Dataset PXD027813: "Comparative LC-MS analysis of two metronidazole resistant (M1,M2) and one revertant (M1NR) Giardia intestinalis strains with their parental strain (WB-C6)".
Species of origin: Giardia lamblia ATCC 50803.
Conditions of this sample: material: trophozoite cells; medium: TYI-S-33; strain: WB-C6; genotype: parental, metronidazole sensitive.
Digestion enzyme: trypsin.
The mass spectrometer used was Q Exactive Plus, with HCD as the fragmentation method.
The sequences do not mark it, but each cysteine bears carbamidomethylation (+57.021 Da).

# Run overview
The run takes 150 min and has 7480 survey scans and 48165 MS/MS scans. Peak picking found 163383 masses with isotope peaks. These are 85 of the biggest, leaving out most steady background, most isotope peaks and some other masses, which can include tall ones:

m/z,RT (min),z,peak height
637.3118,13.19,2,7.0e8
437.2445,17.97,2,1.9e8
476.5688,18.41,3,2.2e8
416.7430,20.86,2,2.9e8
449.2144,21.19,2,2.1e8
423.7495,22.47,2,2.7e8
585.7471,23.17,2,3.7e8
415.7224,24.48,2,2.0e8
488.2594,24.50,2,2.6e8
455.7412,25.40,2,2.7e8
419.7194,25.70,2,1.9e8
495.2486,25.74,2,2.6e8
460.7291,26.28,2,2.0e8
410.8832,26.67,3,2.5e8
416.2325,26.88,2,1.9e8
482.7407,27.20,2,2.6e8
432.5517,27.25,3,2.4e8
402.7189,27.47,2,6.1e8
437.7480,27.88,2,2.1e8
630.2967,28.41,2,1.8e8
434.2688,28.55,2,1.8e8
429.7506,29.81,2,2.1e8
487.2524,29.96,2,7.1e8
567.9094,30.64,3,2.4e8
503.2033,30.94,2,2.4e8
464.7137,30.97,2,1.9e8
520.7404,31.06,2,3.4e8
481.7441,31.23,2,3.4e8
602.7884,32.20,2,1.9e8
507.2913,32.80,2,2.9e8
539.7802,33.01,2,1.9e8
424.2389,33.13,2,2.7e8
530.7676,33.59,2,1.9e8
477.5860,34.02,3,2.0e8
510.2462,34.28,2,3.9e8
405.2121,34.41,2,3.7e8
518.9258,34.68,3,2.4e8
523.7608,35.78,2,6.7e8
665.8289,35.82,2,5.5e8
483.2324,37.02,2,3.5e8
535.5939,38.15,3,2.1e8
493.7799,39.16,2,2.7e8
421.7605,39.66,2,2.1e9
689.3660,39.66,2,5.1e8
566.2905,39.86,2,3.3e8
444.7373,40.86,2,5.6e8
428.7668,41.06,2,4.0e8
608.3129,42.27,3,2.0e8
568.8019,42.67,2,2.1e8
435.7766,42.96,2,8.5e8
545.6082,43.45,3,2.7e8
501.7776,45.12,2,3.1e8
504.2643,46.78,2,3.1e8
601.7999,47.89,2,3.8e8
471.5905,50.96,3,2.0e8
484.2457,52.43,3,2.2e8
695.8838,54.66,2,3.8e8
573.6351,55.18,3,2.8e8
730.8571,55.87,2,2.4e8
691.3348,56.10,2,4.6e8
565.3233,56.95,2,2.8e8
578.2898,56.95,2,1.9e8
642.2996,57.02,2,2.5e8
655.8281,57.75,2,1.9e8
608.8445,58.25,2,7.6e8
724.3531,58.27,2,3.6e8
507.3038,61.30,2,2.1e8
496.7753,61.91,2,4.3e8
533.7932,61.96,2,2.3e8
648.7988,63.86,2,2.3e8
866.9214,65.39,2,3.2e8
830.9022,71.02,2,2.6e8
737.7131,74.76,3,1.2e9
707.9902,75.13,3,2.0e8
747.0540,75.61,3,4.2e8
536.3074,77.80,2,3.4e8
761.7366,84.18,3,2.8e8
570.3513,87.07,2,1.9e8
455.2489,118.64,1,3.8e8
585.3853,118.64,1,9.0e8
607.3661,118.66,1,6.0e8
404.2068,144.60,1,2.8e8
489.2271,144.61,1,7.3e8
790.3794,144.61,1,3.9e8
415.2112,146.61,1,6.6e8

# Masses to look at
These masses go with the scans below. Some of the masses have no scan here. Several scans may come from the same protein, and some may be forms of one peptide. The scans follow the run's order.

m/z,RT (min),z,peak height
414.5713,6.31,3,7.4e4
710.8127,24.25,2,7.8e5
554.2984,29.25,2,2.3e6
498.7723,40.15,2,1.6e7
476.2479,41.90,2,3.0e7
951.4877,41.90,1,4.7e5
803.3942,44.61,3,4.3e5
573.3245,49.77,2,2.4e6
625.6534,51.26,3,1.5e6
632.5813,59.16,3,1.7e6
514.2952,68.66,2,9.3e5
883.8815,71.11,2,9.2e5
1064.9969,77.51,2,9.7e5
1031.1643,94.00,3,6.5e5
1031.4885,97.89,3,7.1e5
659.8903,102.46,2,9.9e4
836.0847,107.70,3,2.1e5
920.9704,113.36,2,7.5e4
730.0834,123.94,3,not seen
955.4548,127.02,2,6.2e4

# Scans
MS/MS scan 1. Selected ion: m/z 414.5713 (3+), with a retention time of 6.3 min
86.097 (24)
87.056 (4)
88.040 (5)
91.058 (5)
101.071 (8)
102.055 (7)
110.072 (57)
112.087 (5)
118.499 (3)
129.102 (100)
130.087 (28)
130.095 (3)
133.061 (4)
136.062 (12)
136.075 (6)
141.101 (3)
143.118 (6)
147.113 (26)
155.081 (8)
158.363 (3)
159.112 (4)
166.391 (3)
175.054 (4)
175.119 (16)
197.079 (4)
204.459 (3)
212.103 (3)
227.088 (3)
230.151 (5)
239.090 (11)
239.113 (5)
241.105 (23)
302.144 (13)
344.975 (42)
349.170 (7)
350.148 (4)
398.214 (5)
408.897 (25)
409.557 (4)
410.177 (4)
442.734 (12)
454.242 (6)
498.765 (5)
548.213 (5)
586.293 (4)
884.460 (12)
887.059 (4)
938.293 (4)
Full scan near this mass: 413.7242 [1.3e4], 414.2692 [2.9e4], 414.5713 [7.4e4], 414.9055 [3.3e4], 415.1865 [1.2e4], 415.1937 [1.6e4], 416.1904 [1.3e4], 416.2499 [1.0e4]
Proposed peptides: {"KTKPHQEFVK": "fairly confident"}
Peak annotations:
* 101.071 = imm. Q
* 102.055 = imm. E
* 110.072 = imm. H
* 129.102 = y1-H2O
* 130.087 = y1-NH3
* 147.113 = y1
* 230.151 = b2
* 408.897 = p-NH3^3
* 442.734 = y7^2
* 498.765 = b8^2
* 884.460 = y7

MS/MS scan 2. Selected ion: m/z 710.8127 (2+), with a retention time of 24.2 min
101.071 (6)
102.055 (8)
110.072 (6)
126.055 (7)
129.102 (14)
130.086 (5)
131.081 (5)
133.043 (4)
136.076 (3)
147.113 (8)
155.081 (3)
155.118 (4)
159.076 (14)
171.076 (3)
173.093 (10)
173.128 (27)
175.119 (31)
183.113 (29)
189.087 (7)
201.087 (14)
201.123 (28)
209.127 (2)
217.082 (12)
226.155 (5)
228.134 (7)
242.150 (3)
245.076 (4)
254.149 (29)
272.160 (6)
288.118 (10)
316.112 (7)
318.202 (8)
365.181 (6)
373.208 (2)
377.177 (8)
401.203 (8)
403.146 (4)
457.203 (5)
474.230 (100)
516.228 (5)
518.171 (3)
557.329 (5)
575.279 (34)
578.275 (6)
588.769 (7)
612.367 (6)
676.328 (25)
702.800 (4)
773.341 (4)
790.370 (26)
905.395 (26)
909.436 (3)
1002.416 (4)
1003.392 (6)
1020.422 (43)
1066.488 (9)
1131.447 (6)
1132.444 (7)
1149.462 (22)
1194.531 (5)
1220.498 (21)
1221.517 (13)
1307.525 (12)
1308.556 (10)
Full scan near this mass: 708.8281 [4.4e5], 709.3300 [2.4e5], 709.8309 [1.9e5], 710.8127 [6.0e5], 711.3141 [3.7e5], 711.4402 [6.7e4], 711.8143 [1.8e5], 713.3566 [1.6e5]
Proposed peptides: {"LSAEDDNTTPSDR": "confident"}
Peak annotations:
* 102.055 = imm. E
* 131.081 = SA-CO internal
* 159.076 = SA internal
* 173.093 = AE-CO internal
* 173.128 = a2
* 175.119 = y1
* 183.113 = b2-H2O
* 201.087 = AE internal
* 201.123 = b2
* 217.082 = ED-CO internal
* 245.076 = ED internal
* 254.149 = b3-H2O
* 272.160 = b3
* 288.118 = SAE internal
* 316.112 = AED internal
* 373.208 = a4
* 377.177 = y3
* 401.203 = b4
* 403.146 = SAED internal
* 457.203 = y4-NH3
* 474.230 = y4
* 516.228 = b5
* 575.279 = y5
* 676.328 = y6
* 773.341 = y7-NH3
* 790.370 = y7
* 905.395 = y8
* 1002.416 = y9-H2O
* 1003.392 = y9-NH3
* 1020.422 = y9
* 1131.447 = y10-H2O
* 1132.444 = y10-NH3
* 1149.462 = y10
* 1220.498 = y11
* 1307.525 = y12

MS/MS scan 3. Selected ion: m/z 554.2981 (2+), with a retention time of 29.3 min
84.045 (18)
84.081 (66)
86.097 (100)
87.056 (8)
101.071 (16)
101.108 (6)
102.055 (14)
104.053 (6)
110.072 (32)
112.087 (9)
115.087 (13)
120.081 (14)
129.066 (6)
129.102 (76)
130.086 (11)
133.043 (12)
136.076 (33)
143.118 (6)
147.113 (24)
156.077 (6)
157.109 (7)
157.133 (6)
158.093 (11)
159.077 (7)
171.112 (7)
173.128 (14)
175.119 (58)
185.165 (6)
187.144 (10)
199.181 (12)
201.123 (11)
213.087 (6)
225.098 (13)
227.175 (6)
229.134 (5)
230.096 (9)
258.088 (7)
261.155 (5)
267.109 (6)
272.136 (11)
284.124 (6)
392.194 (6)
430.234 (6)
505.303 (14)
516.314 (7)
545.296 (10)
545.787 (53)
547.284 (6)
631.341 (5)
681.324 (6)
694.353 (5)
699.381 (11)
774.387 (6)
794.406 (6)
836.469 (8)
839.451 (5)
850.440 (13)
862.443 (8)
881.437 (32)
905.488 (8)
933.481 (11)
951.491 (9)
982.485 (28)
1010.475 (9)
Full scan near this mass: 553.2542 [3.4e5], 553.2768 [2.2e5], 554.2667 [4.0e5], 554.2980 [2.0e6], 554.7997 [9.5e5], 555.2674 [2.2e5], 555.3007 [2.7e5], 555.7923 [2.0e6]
Proposed peptides: {"RDQLSVYAR": "confident"}
Peak annotations:
* 84.045 = imm. Q-NH3
* 86.097 = imm. L/I
* 101.071 = imm. Q
* 112.087 = imm. R-NH3
* 136.076 = imm. Y
* 157.109 = y1-H2O
* 158.093 = y1-NH3
* 175.119 = y1
* 272.136 = b2
* 392.194 = y3-NH3
* 545.296 = p-H2O^2
* 545.787 = p-NH3^2
* 699.381 = b6
* 836.469 = y7
* 862.443 = b7
* 905.488 = a8
* 933.481 = b8
* 951.491 = y8

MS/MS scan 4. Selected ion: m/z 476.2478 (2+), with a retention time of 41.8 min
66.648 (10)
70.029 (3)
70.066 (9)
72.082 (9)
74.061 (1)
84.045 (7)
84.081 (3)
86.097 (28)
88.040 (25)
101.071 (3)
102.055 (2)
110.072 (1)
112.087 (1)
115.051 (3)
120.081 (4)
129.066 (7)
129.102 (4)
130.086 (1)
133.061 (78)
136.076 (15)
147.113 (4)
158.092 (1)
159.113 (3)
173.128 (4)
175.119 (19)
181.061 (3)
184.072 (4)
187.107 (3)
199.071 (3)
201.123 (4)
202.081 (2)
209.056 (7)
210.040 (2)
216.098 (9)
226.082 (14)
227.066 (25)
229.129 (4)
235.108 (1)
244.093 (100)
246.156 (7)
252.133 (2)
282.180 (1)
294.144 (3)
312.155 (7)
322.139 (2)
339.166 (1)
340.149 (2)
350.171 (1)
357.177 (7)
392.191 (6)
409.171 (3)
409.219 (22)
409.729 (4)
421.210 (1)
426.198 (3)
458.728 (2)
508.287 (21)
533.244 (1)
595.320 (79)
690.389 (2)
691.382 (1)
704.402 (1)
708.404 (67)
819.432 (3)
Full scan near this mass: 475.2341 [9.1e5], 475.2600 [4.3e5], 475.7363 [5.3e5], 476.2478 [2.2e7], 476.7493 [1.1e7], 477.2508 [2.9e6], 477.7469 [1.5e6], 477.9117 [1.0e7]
Proposed peptides: {"DQLSVYAR": "confident"}
Peak annotations:
* 72.082 = imm. V
* 84.045 = imm. Q-NH3
* 86.097 = imm. L/I
* 88.040 = a1
* 101.071 = imm. Q
* 112.087 = imm. R-NH3
* 136.076 = imm. Y
* 158.092 = y1-NH3
* 159.113 = SV-CO internal
* 173.128 = LS-CO internal
* 175.119 = y1
* 187.107 = SV internal
* 201.123 = LS internal
* 216.098 = a2
* 226.082 = b2-H2O
* 227.066 = b2-NH3
* 229.129 = y2-NH3
* 235.108 = YA internal
* 244.093 = b2
* 246.156 = y2
* 339.166 = b3-H2O
* 340.149 = b3-NH3
* 350.171 = SVY internal
* 357.177 = b3
* 392.191 = y3-NH3
* 409.219 = y3
* 409.729 = y7-H2O^2
* 421.210 = SVYA internal
* 426.198 = b4-H2O
* 508.287 = y4
* 595.320 = y5
* 690.389 = y6-H2O
* 691.382 = y6-NH3
* 708.404 = y6
* 819.432 = y7-NH3

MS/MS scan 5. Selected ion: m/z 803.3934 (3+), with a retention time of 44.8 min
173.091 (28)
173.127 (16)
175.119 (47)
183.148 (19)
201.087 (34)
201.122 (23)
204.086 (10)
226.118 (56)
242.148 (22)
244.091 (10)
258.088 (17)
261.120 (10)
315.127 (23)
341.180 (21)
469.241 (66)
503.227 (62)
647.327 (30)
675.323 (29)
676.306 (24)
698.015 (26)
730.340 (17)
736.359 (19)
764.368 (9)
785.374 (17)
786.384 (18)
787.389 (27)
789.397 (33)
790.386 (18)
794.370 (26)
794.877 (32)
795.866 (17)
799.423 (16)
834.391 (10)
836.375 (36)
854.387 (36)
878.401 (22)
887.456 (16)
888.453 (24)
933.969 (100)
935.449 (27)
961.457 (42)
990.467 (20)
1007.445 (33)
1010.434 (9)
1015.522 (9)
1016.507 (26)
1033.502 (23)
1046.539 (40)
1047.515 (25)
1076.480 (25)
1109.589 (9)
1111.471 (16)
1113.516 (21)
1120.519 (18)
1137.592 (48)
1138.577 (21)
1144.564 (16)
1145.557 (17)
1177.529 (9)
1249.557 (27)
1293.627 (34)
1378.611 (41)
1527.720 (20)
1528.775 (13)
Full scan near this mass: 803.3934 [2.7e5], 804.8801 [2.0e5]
Proposed peptides: {"AENPQPNKPHPYVTADELTER as its M+2 isotope": "leaning"}
Peak annotations:
* 173.091 = a2
* 175.119 = y1
* 201.087 = b2
* 315.127 = b3
* 647.327 = y5
* 698.015 = y18^3
* 764.368 = y13^2
* 787.389 = b14^2
* 933.969 = y16^2
* 1015.522 = y9-H2O
* 1016.507 = y9-NH3
* 1033.502 = y9
* 1046.539 = y18^2
* 1293.627 = y11
* 1527.720 = y13

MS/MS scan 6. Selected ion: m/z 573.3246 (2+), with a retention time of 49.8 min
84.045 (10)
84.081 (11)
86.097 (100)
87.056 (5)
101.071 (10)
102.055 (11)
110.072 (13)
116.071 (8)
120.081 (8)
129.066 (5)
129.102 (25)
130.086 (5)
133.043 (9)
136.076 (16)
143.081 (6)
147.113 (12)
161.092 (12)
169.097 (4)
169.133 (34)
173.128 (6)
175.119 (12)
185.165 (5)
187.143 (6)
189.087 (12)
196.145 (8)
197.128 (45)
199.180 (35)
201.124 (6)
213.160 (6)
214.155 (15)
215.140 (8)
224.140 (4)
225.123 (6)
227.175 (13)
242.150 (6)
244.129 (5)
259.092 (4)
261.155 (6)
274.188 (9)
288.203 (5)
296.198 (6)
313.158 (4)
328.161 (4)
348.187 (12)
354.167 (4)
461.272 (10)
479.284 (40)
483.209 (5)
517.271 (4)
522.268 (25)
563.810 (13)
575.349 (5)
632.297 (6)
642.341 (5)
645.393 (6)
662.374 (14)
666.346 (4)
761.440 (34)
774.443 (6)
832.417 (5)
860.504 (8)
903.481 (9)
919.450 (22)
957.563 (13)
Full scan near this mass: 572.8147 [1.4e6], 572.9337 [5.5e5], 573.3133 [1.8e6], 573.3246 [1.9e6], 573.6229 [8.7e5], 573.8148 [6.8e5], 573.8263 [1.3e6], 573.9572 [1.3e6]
Proposed peptides: {"STPVVSSVLEK": "confident"}
Peak annotations:
* 84.045 = imm. E-H2O
* 84.081 = imm. K-NH3
* 86.097 = imm. L/I
* 102.055 = imm. E
* 129.102 = y1-H2O
* 130.086 = y1-NH3
* 147.113 = y1
* 161.092 = a2
* 189.087 = b2
* 296.198 = PVV internal
* 479.284 = y9^2
* 662.374 = y6
* 761.440 = y7
* 860.504 = y8
* 957.563 = y9
Likely also present: LISSLDQDVR (2+), giving y1 175.119, b2 227.175, y2 274.188, y4 517.271, y5 632.297, y7 832.417, y8 919.450

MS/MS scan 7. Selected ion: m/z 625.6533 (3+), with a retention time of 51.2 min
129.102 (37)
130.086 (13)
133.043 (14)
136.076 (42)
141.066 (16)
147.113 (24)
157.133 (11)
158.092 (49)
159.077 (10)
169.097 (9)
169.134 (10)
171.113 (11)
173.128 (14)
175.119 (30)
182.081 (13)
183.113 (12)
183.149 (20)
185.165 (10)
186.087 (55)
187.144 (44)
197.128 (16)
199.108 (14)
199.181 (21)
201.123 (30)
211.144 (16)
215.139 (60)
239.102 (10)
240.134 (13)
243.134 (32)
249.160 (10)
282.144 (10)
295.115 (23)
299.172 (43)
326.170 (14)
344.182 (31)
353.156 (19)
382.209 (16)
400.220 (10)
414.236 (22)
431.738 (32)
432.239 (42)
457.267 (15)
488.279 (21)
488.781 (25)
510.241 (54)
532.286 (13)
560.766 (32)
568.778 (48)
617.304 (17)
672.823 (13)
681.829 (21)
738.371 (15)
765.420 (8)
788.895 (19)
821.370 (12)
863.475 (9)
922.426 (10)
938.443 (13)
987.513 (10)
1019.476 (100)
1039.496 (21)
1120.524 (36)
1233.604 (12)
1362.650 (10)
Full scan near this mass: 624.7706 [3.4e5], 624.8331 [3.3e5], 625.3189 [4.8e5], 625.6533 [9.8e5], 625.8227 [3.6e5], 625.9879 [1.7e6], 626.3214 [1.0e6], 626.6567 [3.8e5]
Proposed peptides: {"NALTIEITPTSSDKNDR": "confident"}
Peak annotations:
* 158.092 = a2
* 175.119 = y1
* 186.087 = b2
* 282.144 = b3-NH3
* 299.172 = b3
* 326.170 = TIE-H2O internal
* 344.182 = TIE internal
* 382.209 = b4-H2O
* 400.220 = b4
* 457.267 = LTIE internal
* 510.241 = y9^2
* 532.286 = y4
* 560.766 = y10^2
* 617.304 = y11^2
* 672.823 = y12-H2O^2
* 681.829 = y12^2
* 738.371 = y13^2
* 788.895 = y14^2
* 821.370 = y7
* 922.426 = y8
* 1019.476 = y9
* 1120.524 = y10
* 1233.604 = y11
* 1362.650 = y12

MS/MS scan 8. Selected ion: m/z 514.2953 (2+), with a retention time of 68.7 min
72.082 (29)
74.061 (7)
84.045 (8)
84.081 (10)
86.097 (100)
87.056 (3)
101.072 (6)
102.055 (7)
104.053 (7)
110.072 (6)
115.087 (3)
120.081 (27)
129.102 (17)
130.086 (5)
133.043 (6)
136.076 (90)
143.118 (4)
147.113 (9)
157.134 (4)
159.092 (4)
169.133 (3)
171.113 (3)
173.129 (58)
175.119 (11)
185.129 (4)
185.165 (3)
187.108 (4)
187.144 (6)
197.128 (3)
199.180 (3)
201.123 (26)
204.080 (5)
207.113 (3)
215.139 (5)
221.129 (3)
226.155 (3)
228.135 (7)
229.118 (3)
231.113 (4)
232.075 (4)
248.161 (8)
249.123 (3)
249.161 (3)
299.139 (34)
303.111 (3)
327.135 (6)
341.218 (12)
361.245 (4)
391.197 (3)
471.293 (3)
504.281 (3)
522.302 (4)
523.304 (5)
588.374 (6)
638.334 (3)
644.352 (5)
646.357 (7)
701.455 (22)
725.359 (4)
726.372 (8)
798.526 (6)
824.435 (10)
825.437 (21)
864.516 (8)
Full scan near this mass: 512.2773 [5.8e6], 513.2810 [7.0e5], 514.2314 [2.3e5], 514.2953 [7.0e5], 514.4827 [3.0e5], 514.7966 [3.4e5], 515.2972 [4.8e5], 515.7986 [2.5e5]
Proposed peptides: {"YYLNLITK": "confident"}
Peak annotations:
* 74.061 = imm. T
* 84.081 = imm. K-NH3
* 86.097 = imm. L/I
* 87.056 = imm. N
* 129.102 = y1-H2O
* 130.086 = y1-NH3
* 136.076 = imm. Y
* 147.113 = y1
* 187.144 = IT-CO internal
* 197.128 = IT-H2O internal
* 215.139 = IT internal
* 228.135 = LN internal
* 248.161 = y2
* 299.139 = a2
* 327.135 = b2
* 341.218 = LNL internal
* 361.245 = y3
* 391.197 = YLN internal
* 504.281 = YLNL internal
* 588.374 = y5
* 701.455 = y6
* 864.516 = y7

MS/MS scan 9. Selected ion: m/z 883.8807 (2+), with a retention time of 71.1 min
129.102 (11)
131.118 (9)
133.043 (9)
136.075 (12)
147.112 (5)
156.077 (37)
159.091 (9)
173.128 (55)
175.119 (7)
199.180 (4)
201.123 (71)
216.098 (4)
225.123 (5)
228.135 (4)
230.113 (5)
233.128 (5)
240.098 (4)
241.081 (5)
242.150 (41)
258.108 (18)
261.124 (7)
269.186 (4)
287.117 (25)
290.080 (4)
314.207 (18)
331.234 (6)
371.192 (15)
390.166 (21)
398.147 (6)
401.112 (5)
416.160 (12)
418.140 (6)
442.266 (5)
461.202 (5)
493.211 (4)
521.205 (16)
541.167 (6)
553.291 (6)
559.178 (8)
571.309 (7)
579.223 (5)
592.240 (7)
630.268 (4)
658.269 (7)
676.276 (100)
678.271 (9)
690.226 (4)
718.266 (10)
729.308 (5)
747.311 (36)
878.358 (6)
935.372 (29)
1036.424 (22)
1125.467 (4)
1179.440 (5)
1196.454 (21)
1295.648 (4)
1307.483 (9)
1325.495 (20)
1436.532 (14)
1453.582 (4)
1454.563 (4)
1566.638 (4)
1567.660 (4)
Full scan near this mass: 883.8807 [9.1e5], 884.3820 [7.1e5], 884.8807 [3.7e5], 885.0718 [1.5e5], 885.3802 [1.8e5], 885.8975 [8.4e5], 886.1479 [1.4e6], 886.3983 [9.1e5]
Proposed peptides: {"SIIQECTGMAPYEMH": "confident"}
Peak annotations:
* 133.043 = imm. C(cam)
* 136.075 = imm. Y
* 156.077 = y1
* 173.128 = a2
* 201.123 = b2
* 230.113 = QE-CO internal
* 233.128 = PY-CO internal
* 240.098 = QE-H2O internal
* 242.150 = IQ internal
* 258.108 = QE internal
* 261.124 = PY internal
* 287.117 = y2
* 290.080 = EC internal
* 314.207 = b3
* 371.192 = IQE internal
* 390.166 = PYE internal
* 398.147 = y3-H2O
* 416.160 = y3
* 418.140 = QEC internal
* 442.266 = b4
* 461.202 = APYE internal
* 521.205 = PYEM internal
* 571.309 = b5
* 579.223 = y4
* 658.269 = y5-H2O
* 676.276 = y5
* 729.308 = y6-H2O
* 747.311 = y6
* 878.358 = y7
* 935.372 = y8
* 1036.424 = y9
* 1196.454 = y10
* 1307.483 = y11-H2O
* 1325.495 = y11
* 1436.532 = y12-NH3
* 1566.638 = y13

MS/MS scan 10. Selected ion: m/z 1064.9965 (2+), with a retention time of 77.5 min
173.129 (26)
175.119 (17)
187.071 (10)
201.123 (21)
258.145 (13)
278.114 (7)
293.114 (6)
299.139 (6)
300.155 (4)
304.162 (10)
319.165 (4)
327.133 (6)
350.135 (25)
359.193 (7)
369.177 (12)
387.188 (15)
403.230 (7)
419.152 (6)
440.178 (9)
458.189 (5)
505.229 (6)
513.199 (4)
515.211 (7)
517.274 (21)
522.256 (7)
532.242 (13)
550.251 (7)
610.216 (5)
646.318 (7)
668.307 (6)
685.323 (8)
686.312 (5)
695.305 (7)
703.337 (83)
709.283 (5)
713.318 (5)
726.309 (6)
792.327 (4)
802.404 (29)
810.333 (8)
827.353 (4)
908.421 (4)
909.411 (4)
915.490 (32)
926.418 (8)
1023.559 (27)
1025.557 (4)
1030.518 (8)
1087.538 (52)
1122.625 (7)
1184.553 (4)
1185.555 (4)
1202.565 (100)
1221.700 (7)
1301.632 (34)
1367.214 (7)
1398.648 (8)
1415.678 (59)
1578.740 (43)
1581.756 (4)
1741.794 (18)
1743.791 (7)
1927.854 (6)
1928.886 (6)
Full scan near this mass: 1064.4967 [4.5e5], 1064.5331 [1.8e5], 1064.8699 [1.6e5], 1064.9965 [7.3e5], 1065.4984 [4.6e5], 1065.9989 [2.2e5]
Proposed peptides: {"SIGEYYNVDGDLVGENVER as its M+1 isotope": "confident"}
Peak annotations:
* 173.129 = a2
* 175.119 = y1
* 187.071 = GE internal
* 201.123 = b2
* 258.145 = b3
* 278.114 = YN internal
* 293.114 = EY internal
* 299.139 = YY-CO internal
* 300.155 = IGE internal
* 304.162 = y2
* 327.133 = YY internal
* 350.135 = GEY internal
* 359.193 = a4
* 369.177 = b4-H2O
* 387.188 = b4
* 403.230 = y3
* 513.199 = GEYY internal
* 517.274 = y4
* 522.256 = a5
* 532.242 = b5-H2O
* 550.251 = b5
* 646.318 = y5
* 685.323 = y6-H2O
* 686.312 = y6-NH3
* 695.305 = b6-H2O
* 703.337 = y6
* 713.318 = b6
* 802.404 = y7
* 810.333 = b7-NH3
* 827.353 = b7
* 908.421 = b8-H2O
* 915.490 = y8
* 926.418 = b8
* 1030.518 = y9
* 1087.538 = y10
* 1184.553 = y11-H2O
* 1185.555 = y11-H2O 13C
* 1202.565 = y11
* 1301.632 = y12
* 1398.648 = y13-NH3
* 1415.678 = y13
* 1578.740 = y14
* 1741.794 = y15
* 1927.854 = y17

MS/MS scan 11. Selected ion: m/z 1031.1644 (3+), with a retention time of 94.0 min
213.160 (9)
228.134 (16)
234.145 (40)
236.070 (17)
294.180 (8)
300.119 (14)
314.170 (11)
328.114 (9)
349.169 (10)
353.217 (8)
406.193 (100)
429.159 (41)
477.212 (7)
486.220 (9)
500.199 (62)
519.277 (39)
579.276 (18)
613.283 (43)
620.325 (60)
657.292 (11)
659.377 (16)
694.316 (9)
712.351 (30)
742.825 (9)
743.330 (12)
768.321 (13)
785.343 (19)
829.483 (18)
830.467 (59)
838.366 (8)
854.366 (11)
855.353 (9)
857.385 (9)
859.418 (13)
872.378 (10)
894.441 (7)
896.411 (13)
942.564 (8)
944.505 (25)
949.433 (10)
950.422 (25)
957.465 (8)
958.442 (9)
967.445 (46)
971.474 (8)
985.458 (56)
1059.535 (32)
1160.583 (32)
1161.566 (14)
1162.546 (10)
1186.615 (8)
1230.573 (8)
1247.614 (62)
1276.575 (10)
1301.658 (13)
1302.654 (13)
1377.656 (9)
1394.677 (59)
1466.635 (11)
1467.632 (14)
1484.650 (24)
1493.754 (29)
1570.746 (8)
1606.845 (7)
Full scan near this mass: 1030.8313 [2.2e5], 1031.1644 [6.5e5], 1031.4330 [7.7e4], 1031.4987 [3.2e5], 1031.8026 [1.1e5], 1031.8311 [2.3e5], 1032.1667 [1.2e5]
Proposed peptides: {"VQEEGNGASIPSDEAIVFSTDNPITIGDSK as its M+1 isotope": "confident"}
Peak annotations:
* 213.160 = IV internal
* 228.134 = b2
* 234.145 = y2
* 300.119 = PSD internal
* 314.170 = EAI internal
* 349.169 = y3
* 406.193 = y4
* 429.159 = PSDE internal
* 486.220 = b4
* 500.199 = PSDEA internal
* 519.277 = y5
* 613.283 = PSDEAI internal
* 620.325 = y6
* 657.292 = b6
* 768.321 = b8-NH3
* 785.343 = b8
* 830.467 = y8
* 854.366 = b9-H2O
* 855.353 = b9-NH3
* 872.378 = b9
* 944.505 = y9
* 957.465 = a10
* 967.445 = b10-H2O
* 985.458 = b10
* 1059.535 = y10
* 1160.583 = y11
* 1230.573 = y12-NH3
* 1247.614 = y12
* 1377.656 = y13-NH3
* 1394.677 = y13
* 1466.635 = b15-H2O
* 1467.632 = b15-NH3
* 1484.650 = b15
* 1493.754 = y14
* 1606.845 = y15

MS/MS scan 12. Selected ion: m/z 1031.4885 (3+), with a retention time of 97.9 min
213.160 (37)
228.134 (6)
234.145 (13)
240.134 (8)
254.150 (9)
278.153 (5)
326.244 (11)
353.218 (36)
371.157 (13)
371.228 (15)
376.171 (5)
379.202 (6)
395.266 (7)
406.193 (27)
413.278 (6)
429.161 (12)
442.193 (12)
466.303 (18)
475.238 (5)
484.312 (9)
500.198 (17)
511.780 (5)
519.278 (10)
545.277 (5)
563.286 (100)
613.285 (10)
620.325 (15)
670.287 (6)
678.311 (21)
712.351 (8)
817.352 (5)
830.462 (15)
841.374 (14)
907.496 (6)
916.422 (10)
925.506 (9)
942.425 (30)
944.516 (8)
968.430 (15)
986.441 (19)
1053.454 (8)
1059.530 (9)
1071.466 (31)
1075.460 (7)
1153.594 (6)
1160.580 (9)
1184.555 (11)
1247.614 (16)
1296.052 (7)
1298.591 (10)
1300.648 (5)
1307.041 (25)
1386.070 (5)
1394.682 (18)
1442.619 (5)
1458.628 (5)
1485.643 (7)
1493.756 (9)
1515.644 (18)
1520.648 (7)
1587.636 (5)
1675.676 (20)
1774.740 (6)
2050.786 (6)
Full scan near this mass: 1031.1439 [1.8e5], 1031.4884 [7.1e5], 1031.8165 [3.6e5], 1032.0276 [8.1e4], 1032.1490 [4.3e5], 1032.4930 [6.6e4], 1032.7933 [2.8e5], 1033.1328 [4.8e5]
Proposed peptides: {"VQEEGN(+0.98)GASIPSDEAIVFSTDNPITIGDSK as its M+1 isotope": "fairly confident"}
Peak annotations:
* 228.134 = b2
* 234.145 = y2
* 406.193 = y4
* 429.161 = PSDE internal
* 500.198 = PSDEA internal
* 519.278 = y5
* 613.285 = PSDEAI internal
* 620.325 = y6
* 830.462 = y8
* 944.516 = y9
* 968.430 = b10-H2O
* 986.441 = b10
* 1059.530 = y10
* 1160.580 = y11
* 1247.614 = y12
* 1394.682 = y13
* 1485.643 = b15
* 1493.756 = y14

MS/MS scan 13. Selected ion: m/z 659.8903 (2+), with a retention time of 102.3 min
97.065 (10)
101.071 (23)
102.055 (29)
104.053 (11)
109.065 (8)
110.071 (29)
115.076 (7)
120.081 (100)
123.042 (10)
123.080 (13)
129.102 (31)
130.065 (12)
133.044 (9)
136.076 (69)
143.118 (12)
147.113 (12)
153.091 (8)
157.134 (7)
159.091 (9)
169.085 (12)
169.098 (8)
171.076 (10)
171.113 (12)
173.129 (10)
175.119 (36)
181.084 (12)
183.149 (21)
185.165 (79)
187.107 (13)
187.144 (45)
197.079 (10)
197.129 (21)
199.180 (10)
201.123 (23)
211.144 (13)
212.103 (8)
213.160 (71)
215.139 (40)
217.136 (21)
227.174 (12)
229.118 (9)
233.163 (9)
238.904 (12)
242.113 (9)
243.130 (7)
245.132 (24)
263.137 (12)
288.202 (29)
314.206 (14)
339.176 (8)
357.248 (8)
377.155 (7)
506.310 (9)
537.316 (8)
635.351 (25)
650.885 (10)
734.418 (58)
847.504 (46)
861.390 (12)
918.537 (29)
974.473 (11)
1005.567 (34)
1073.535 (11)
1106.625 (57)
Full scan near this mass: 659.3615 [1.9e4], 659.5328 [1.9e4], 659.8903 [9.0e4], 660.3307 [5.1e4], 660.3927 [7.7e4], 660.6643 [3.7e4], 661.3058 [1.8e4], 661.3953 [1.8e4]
Proposed peptides: {"VLTSAIVELFAR": "confident"}
Peak annotations:
* 102.055 = imm. E
* 120.081 = imm. F
* 175.119 = y1
* 185.165 = a2
* 187.144 = LT-CO internal
* 197.129 = LT-H2O internal
* 201.123 = VE-CO internal
* 213.160 = b2
* 215.139 = LT internal
* 229.118 = VE internal
* 314.206 = b3
* 506.310 = y4
* 635.351 = y5
* 650.885 = p-H2O^2
* 734.418 = y6
* 847.504 = y7
* 918.537 = y8
* 1005.567 = y9
* 1106.625 = y10

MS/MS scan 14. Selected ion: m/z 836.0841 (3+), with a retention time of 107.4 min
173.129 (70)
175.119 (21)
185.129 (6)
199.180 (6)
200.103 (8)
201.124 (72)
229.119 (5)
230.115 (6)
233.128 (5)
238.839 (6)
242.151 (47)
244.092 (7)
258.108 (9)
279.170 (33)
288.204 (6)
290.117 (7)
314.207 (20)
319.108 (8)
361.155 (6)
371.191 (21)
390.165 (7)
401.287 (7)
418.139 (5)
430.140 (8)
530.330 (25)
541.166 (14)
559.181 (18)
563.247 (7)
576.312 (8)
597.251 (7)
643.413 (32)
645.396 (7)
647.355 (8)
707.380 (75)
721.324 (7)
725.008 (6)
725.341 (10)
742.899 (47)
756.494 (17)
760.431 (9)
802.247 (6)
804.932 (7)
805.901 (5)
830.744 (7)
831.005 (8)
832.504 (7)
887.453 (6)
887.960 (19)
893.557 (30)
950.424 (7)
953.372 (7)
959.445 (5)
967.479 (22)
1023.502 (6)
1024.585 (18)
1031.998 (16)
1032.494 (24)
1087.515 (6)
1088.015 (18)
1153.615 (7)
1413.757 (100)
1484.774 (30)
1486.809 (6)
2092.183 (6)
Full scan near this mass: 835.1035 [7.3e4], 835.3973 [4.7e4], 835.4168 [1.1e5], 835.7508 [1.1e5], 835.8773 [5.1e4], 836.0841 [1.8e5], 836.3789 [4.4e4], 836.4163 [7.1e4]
Proposed peptides: {"SIIQECTGMAPYEMHIIELLR as its M+2 isotope": "confident"}
Peak annotations:
* 173.129 = a2
* 175.119 = y1
* 201.124 = b2
* 230.115 = QE-CO internal
* 242.151 = IQ internal
* 258.108 = QE internal
* 288.204 = y2
* 290.117 = TGM internal
* 314.207 = b3
* 319.108 = CTG internal
* 361.155 = TGMA internal
* 371.191 = IQE internal
* 390.165 = PYE internal
* 401.287 = y3
* 418.139 = QEC internal
* 530.330 = y4
* 643.413 = y5
* 707.380 = y11^2
* 742.899 = y12^2
* 756.494 = y6
* 887.453 = y15^2
* 887.960 = y15^2 13C
* 893.557 = y7
* 967.479 = y16^2
* 1024.585 = y8
* 1031.998 = y17^2
* 1032.494 = y17^2 13C
* 1087.515 = y18-NH3^2
* 1088.015 = y18-NH3^2 13C
* 1413.757 = y11
* 1484.774 = y12

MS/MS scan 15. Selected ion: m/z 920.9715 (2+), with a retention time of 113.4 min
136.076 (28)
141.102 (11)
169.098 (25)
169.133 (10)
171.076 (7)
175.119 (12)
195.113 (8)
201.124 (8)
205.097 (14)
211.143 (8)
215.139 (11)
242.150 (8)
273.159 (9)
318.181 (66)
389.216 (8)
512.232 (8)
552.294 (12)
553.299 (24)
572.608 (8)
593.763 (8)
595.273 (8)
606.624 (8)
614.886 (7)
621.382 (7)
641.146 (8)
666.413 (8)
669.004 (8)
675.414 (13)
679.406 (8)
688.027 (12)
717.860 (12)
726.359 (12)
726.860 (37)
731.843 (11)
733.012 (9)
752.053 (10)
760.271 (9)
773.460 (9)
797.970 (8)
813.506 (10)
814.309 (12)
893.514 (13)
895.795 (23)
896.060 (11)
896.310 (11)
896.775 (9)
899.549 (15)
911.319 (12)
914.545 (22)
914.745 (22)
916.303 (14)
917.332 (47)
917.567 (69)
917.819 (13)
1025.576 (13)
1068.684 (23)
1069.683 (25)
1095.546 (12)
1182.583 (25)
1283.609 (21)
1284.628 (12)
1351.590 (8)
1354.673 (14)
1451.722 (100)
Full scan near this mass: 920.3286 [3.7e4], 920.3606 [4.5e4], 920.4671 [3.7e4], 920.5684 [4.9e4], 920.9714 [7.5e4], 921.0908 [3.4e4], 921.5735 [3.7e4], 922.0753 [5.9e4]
Proposed peptides: {"FGLAPATSSDLLDFMVR as its M+1 isotope": "confident"}
Peak annotations:
* 175.119 = y1
* 205.097 = b2
* 242.150 = GLA internal
* 318.181 = b3
* 389.216 = b4
* 552.294 = y4
* 553.299 = y4 13C
* 717.860 = y13-NH3^2
* 726.359 = y13^2
* 726.860 = y13^2 13C
* 1095.546 = y9
* 1182.583 = y10
* 1283.609 = y11
* 1354.673 = y12
* 1451.722 = y13

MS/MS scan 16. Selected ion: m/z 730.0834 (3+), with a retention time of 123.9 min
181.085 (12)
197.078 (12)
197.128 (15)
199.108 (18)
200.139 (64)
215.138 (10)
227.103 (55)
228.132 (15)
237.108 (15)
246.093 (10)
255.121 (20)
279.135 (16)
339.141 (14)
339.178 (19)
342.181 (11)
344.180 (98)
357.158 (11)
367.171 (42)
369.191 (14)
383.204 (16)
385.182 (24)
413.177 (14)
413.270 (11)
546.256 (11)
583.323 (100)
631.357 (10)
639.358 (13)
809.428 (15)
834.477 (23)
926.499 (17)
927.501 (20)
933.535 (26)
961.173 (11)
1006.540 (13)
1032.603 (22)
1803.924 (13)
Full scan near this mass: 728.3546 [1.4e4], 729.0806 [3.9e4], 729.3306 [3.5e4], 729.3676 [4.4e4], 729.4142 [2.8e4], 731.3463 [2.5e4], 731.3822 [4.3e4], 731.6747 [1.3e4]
Proposed peptides: no confident match

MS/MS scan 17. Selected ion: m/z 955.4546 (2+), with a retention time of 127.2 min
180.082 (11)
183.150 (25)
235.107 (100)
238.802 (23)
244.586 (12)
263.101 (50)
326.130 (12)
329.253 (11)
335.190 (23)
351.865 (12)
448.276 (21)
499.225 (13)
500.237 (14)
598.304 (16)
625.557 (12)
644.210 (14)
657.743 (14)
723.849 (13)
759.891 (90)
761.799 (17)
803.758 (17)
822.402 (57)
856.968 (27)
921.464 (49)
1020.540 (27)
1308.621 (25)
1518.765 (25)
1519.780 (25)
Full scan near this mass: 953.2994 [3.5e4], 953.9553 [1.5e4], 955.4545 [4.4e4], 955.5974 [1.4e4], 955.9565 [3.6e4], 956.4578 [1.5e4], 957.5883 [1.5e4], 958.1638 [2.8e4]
Proposed peptides: {"DFEPLCQVVQDMLTSK": "confident"}
Peak annotations:
* 235.107 = a2
* 263.101 = b2
* 335.190 = y3
* 448.276 = y4
* 598.304 = PLCQV internal
* 759.891 = y13^2
* 822.402 = y7
* 921.464 = y8
* 1020.540 = y9
* 1308.621 = y11
* 1518.765 = y13
* 1519.780 = y13 13C

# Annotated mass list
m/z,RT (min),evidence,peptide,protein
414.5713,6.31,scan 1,KTKPHQEFVK,Ribosomal protein L36e (A8BYA6)
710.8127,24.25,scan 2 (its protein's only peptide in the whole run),LSAEDDNTTPSDR,N-alpha-acetyltransferase 40 (A0A644F7G2) (rests on one peptide)
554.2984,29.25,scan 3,RDQLSVYAR,Ribosomal protein L36e (A8BYA6)
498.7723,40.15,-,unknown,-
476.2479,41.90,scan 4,DQLSVYAR,Ribosomal protein L36e (A8BYA6)
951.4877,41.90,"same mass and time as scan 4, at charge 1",DQLSVYAR,Ribosomal protein L36e (A8BYA6)
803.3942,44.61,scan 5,AENPQPNKPHPYVTADELTER as its M+2 isotope (uncertain),"Uncharacterized protein (A8BXA7), if the peptide is right"
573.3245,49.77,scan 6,STPVVSSVLEK,Uncharacterized protein (A8BXA7)
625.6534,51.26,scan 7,NALTIEITPTSSDKNDR,Uncharacterized protein (A8BXA7)
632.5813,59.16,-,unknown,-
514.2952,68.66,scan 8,YYLNLITK,Uncharacterized protein (A8BXA7)
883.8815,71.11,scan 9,SIIQECTGMAPYEMH,Ribosomal protein L36e (A8BYA6)
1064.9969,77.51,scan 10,SIGEYYNVDGDLVGENVER as its M+1 isotope,Uncharacterized protein (A8BN08)
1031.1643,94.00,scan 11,VQEEGNGASIPSDEAIVFSTDNPITIGDSK as its M+1 isotope,Uncharacterized protein (A8BXA7)
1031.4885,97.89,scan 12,VQEEGN(+0.98)GASIPSDEAIVFSTDNPITIGDSK as its M+1 isotope,Uncharacterized protein (A8BXA7)
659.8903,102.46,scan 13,VLTSAIVELFAR,Uncharacterized protein (A8BN08)
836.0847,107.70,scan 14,SIIQECTGMAPYEMHIIELLR as its M+2 isotope,Ribosomal protein L36e (A8BYA6)
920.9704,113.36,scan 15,FGLAPATSSDLLDFMVR as its M+1 isotope,Uncharacterized protein (A8BXA7)
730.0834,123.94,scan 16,unknown,-
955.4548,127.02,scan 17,DFEPLCQVVQDMLTSK,Uncharacterized protein (A8BN08)

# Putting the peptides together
- Scans 1, 3, 4, 9 and 14: 5 peptides of Ribosomal protein L36e (GL50803_0016114, A8BYA6). These scans cover residues 25-55 and 80-88 of its 90 residues.
- Scans 6, 7, 8, 11, 12 and 15: 5 peptides of Uncharacterized protein (GL50803_007422, A8BXA7). These scans cover residues 7-36, 87-103, 313-323, 568-584 and 598-605 of its 622 residues. Scan 5 may belong here too.
- Scans 10, 13 and 17: 3 peptides of Uncharacterized protein (GL50803_0013413, A8BN08). These scans cover residues 30-41 and 147-181 of its 183 residues.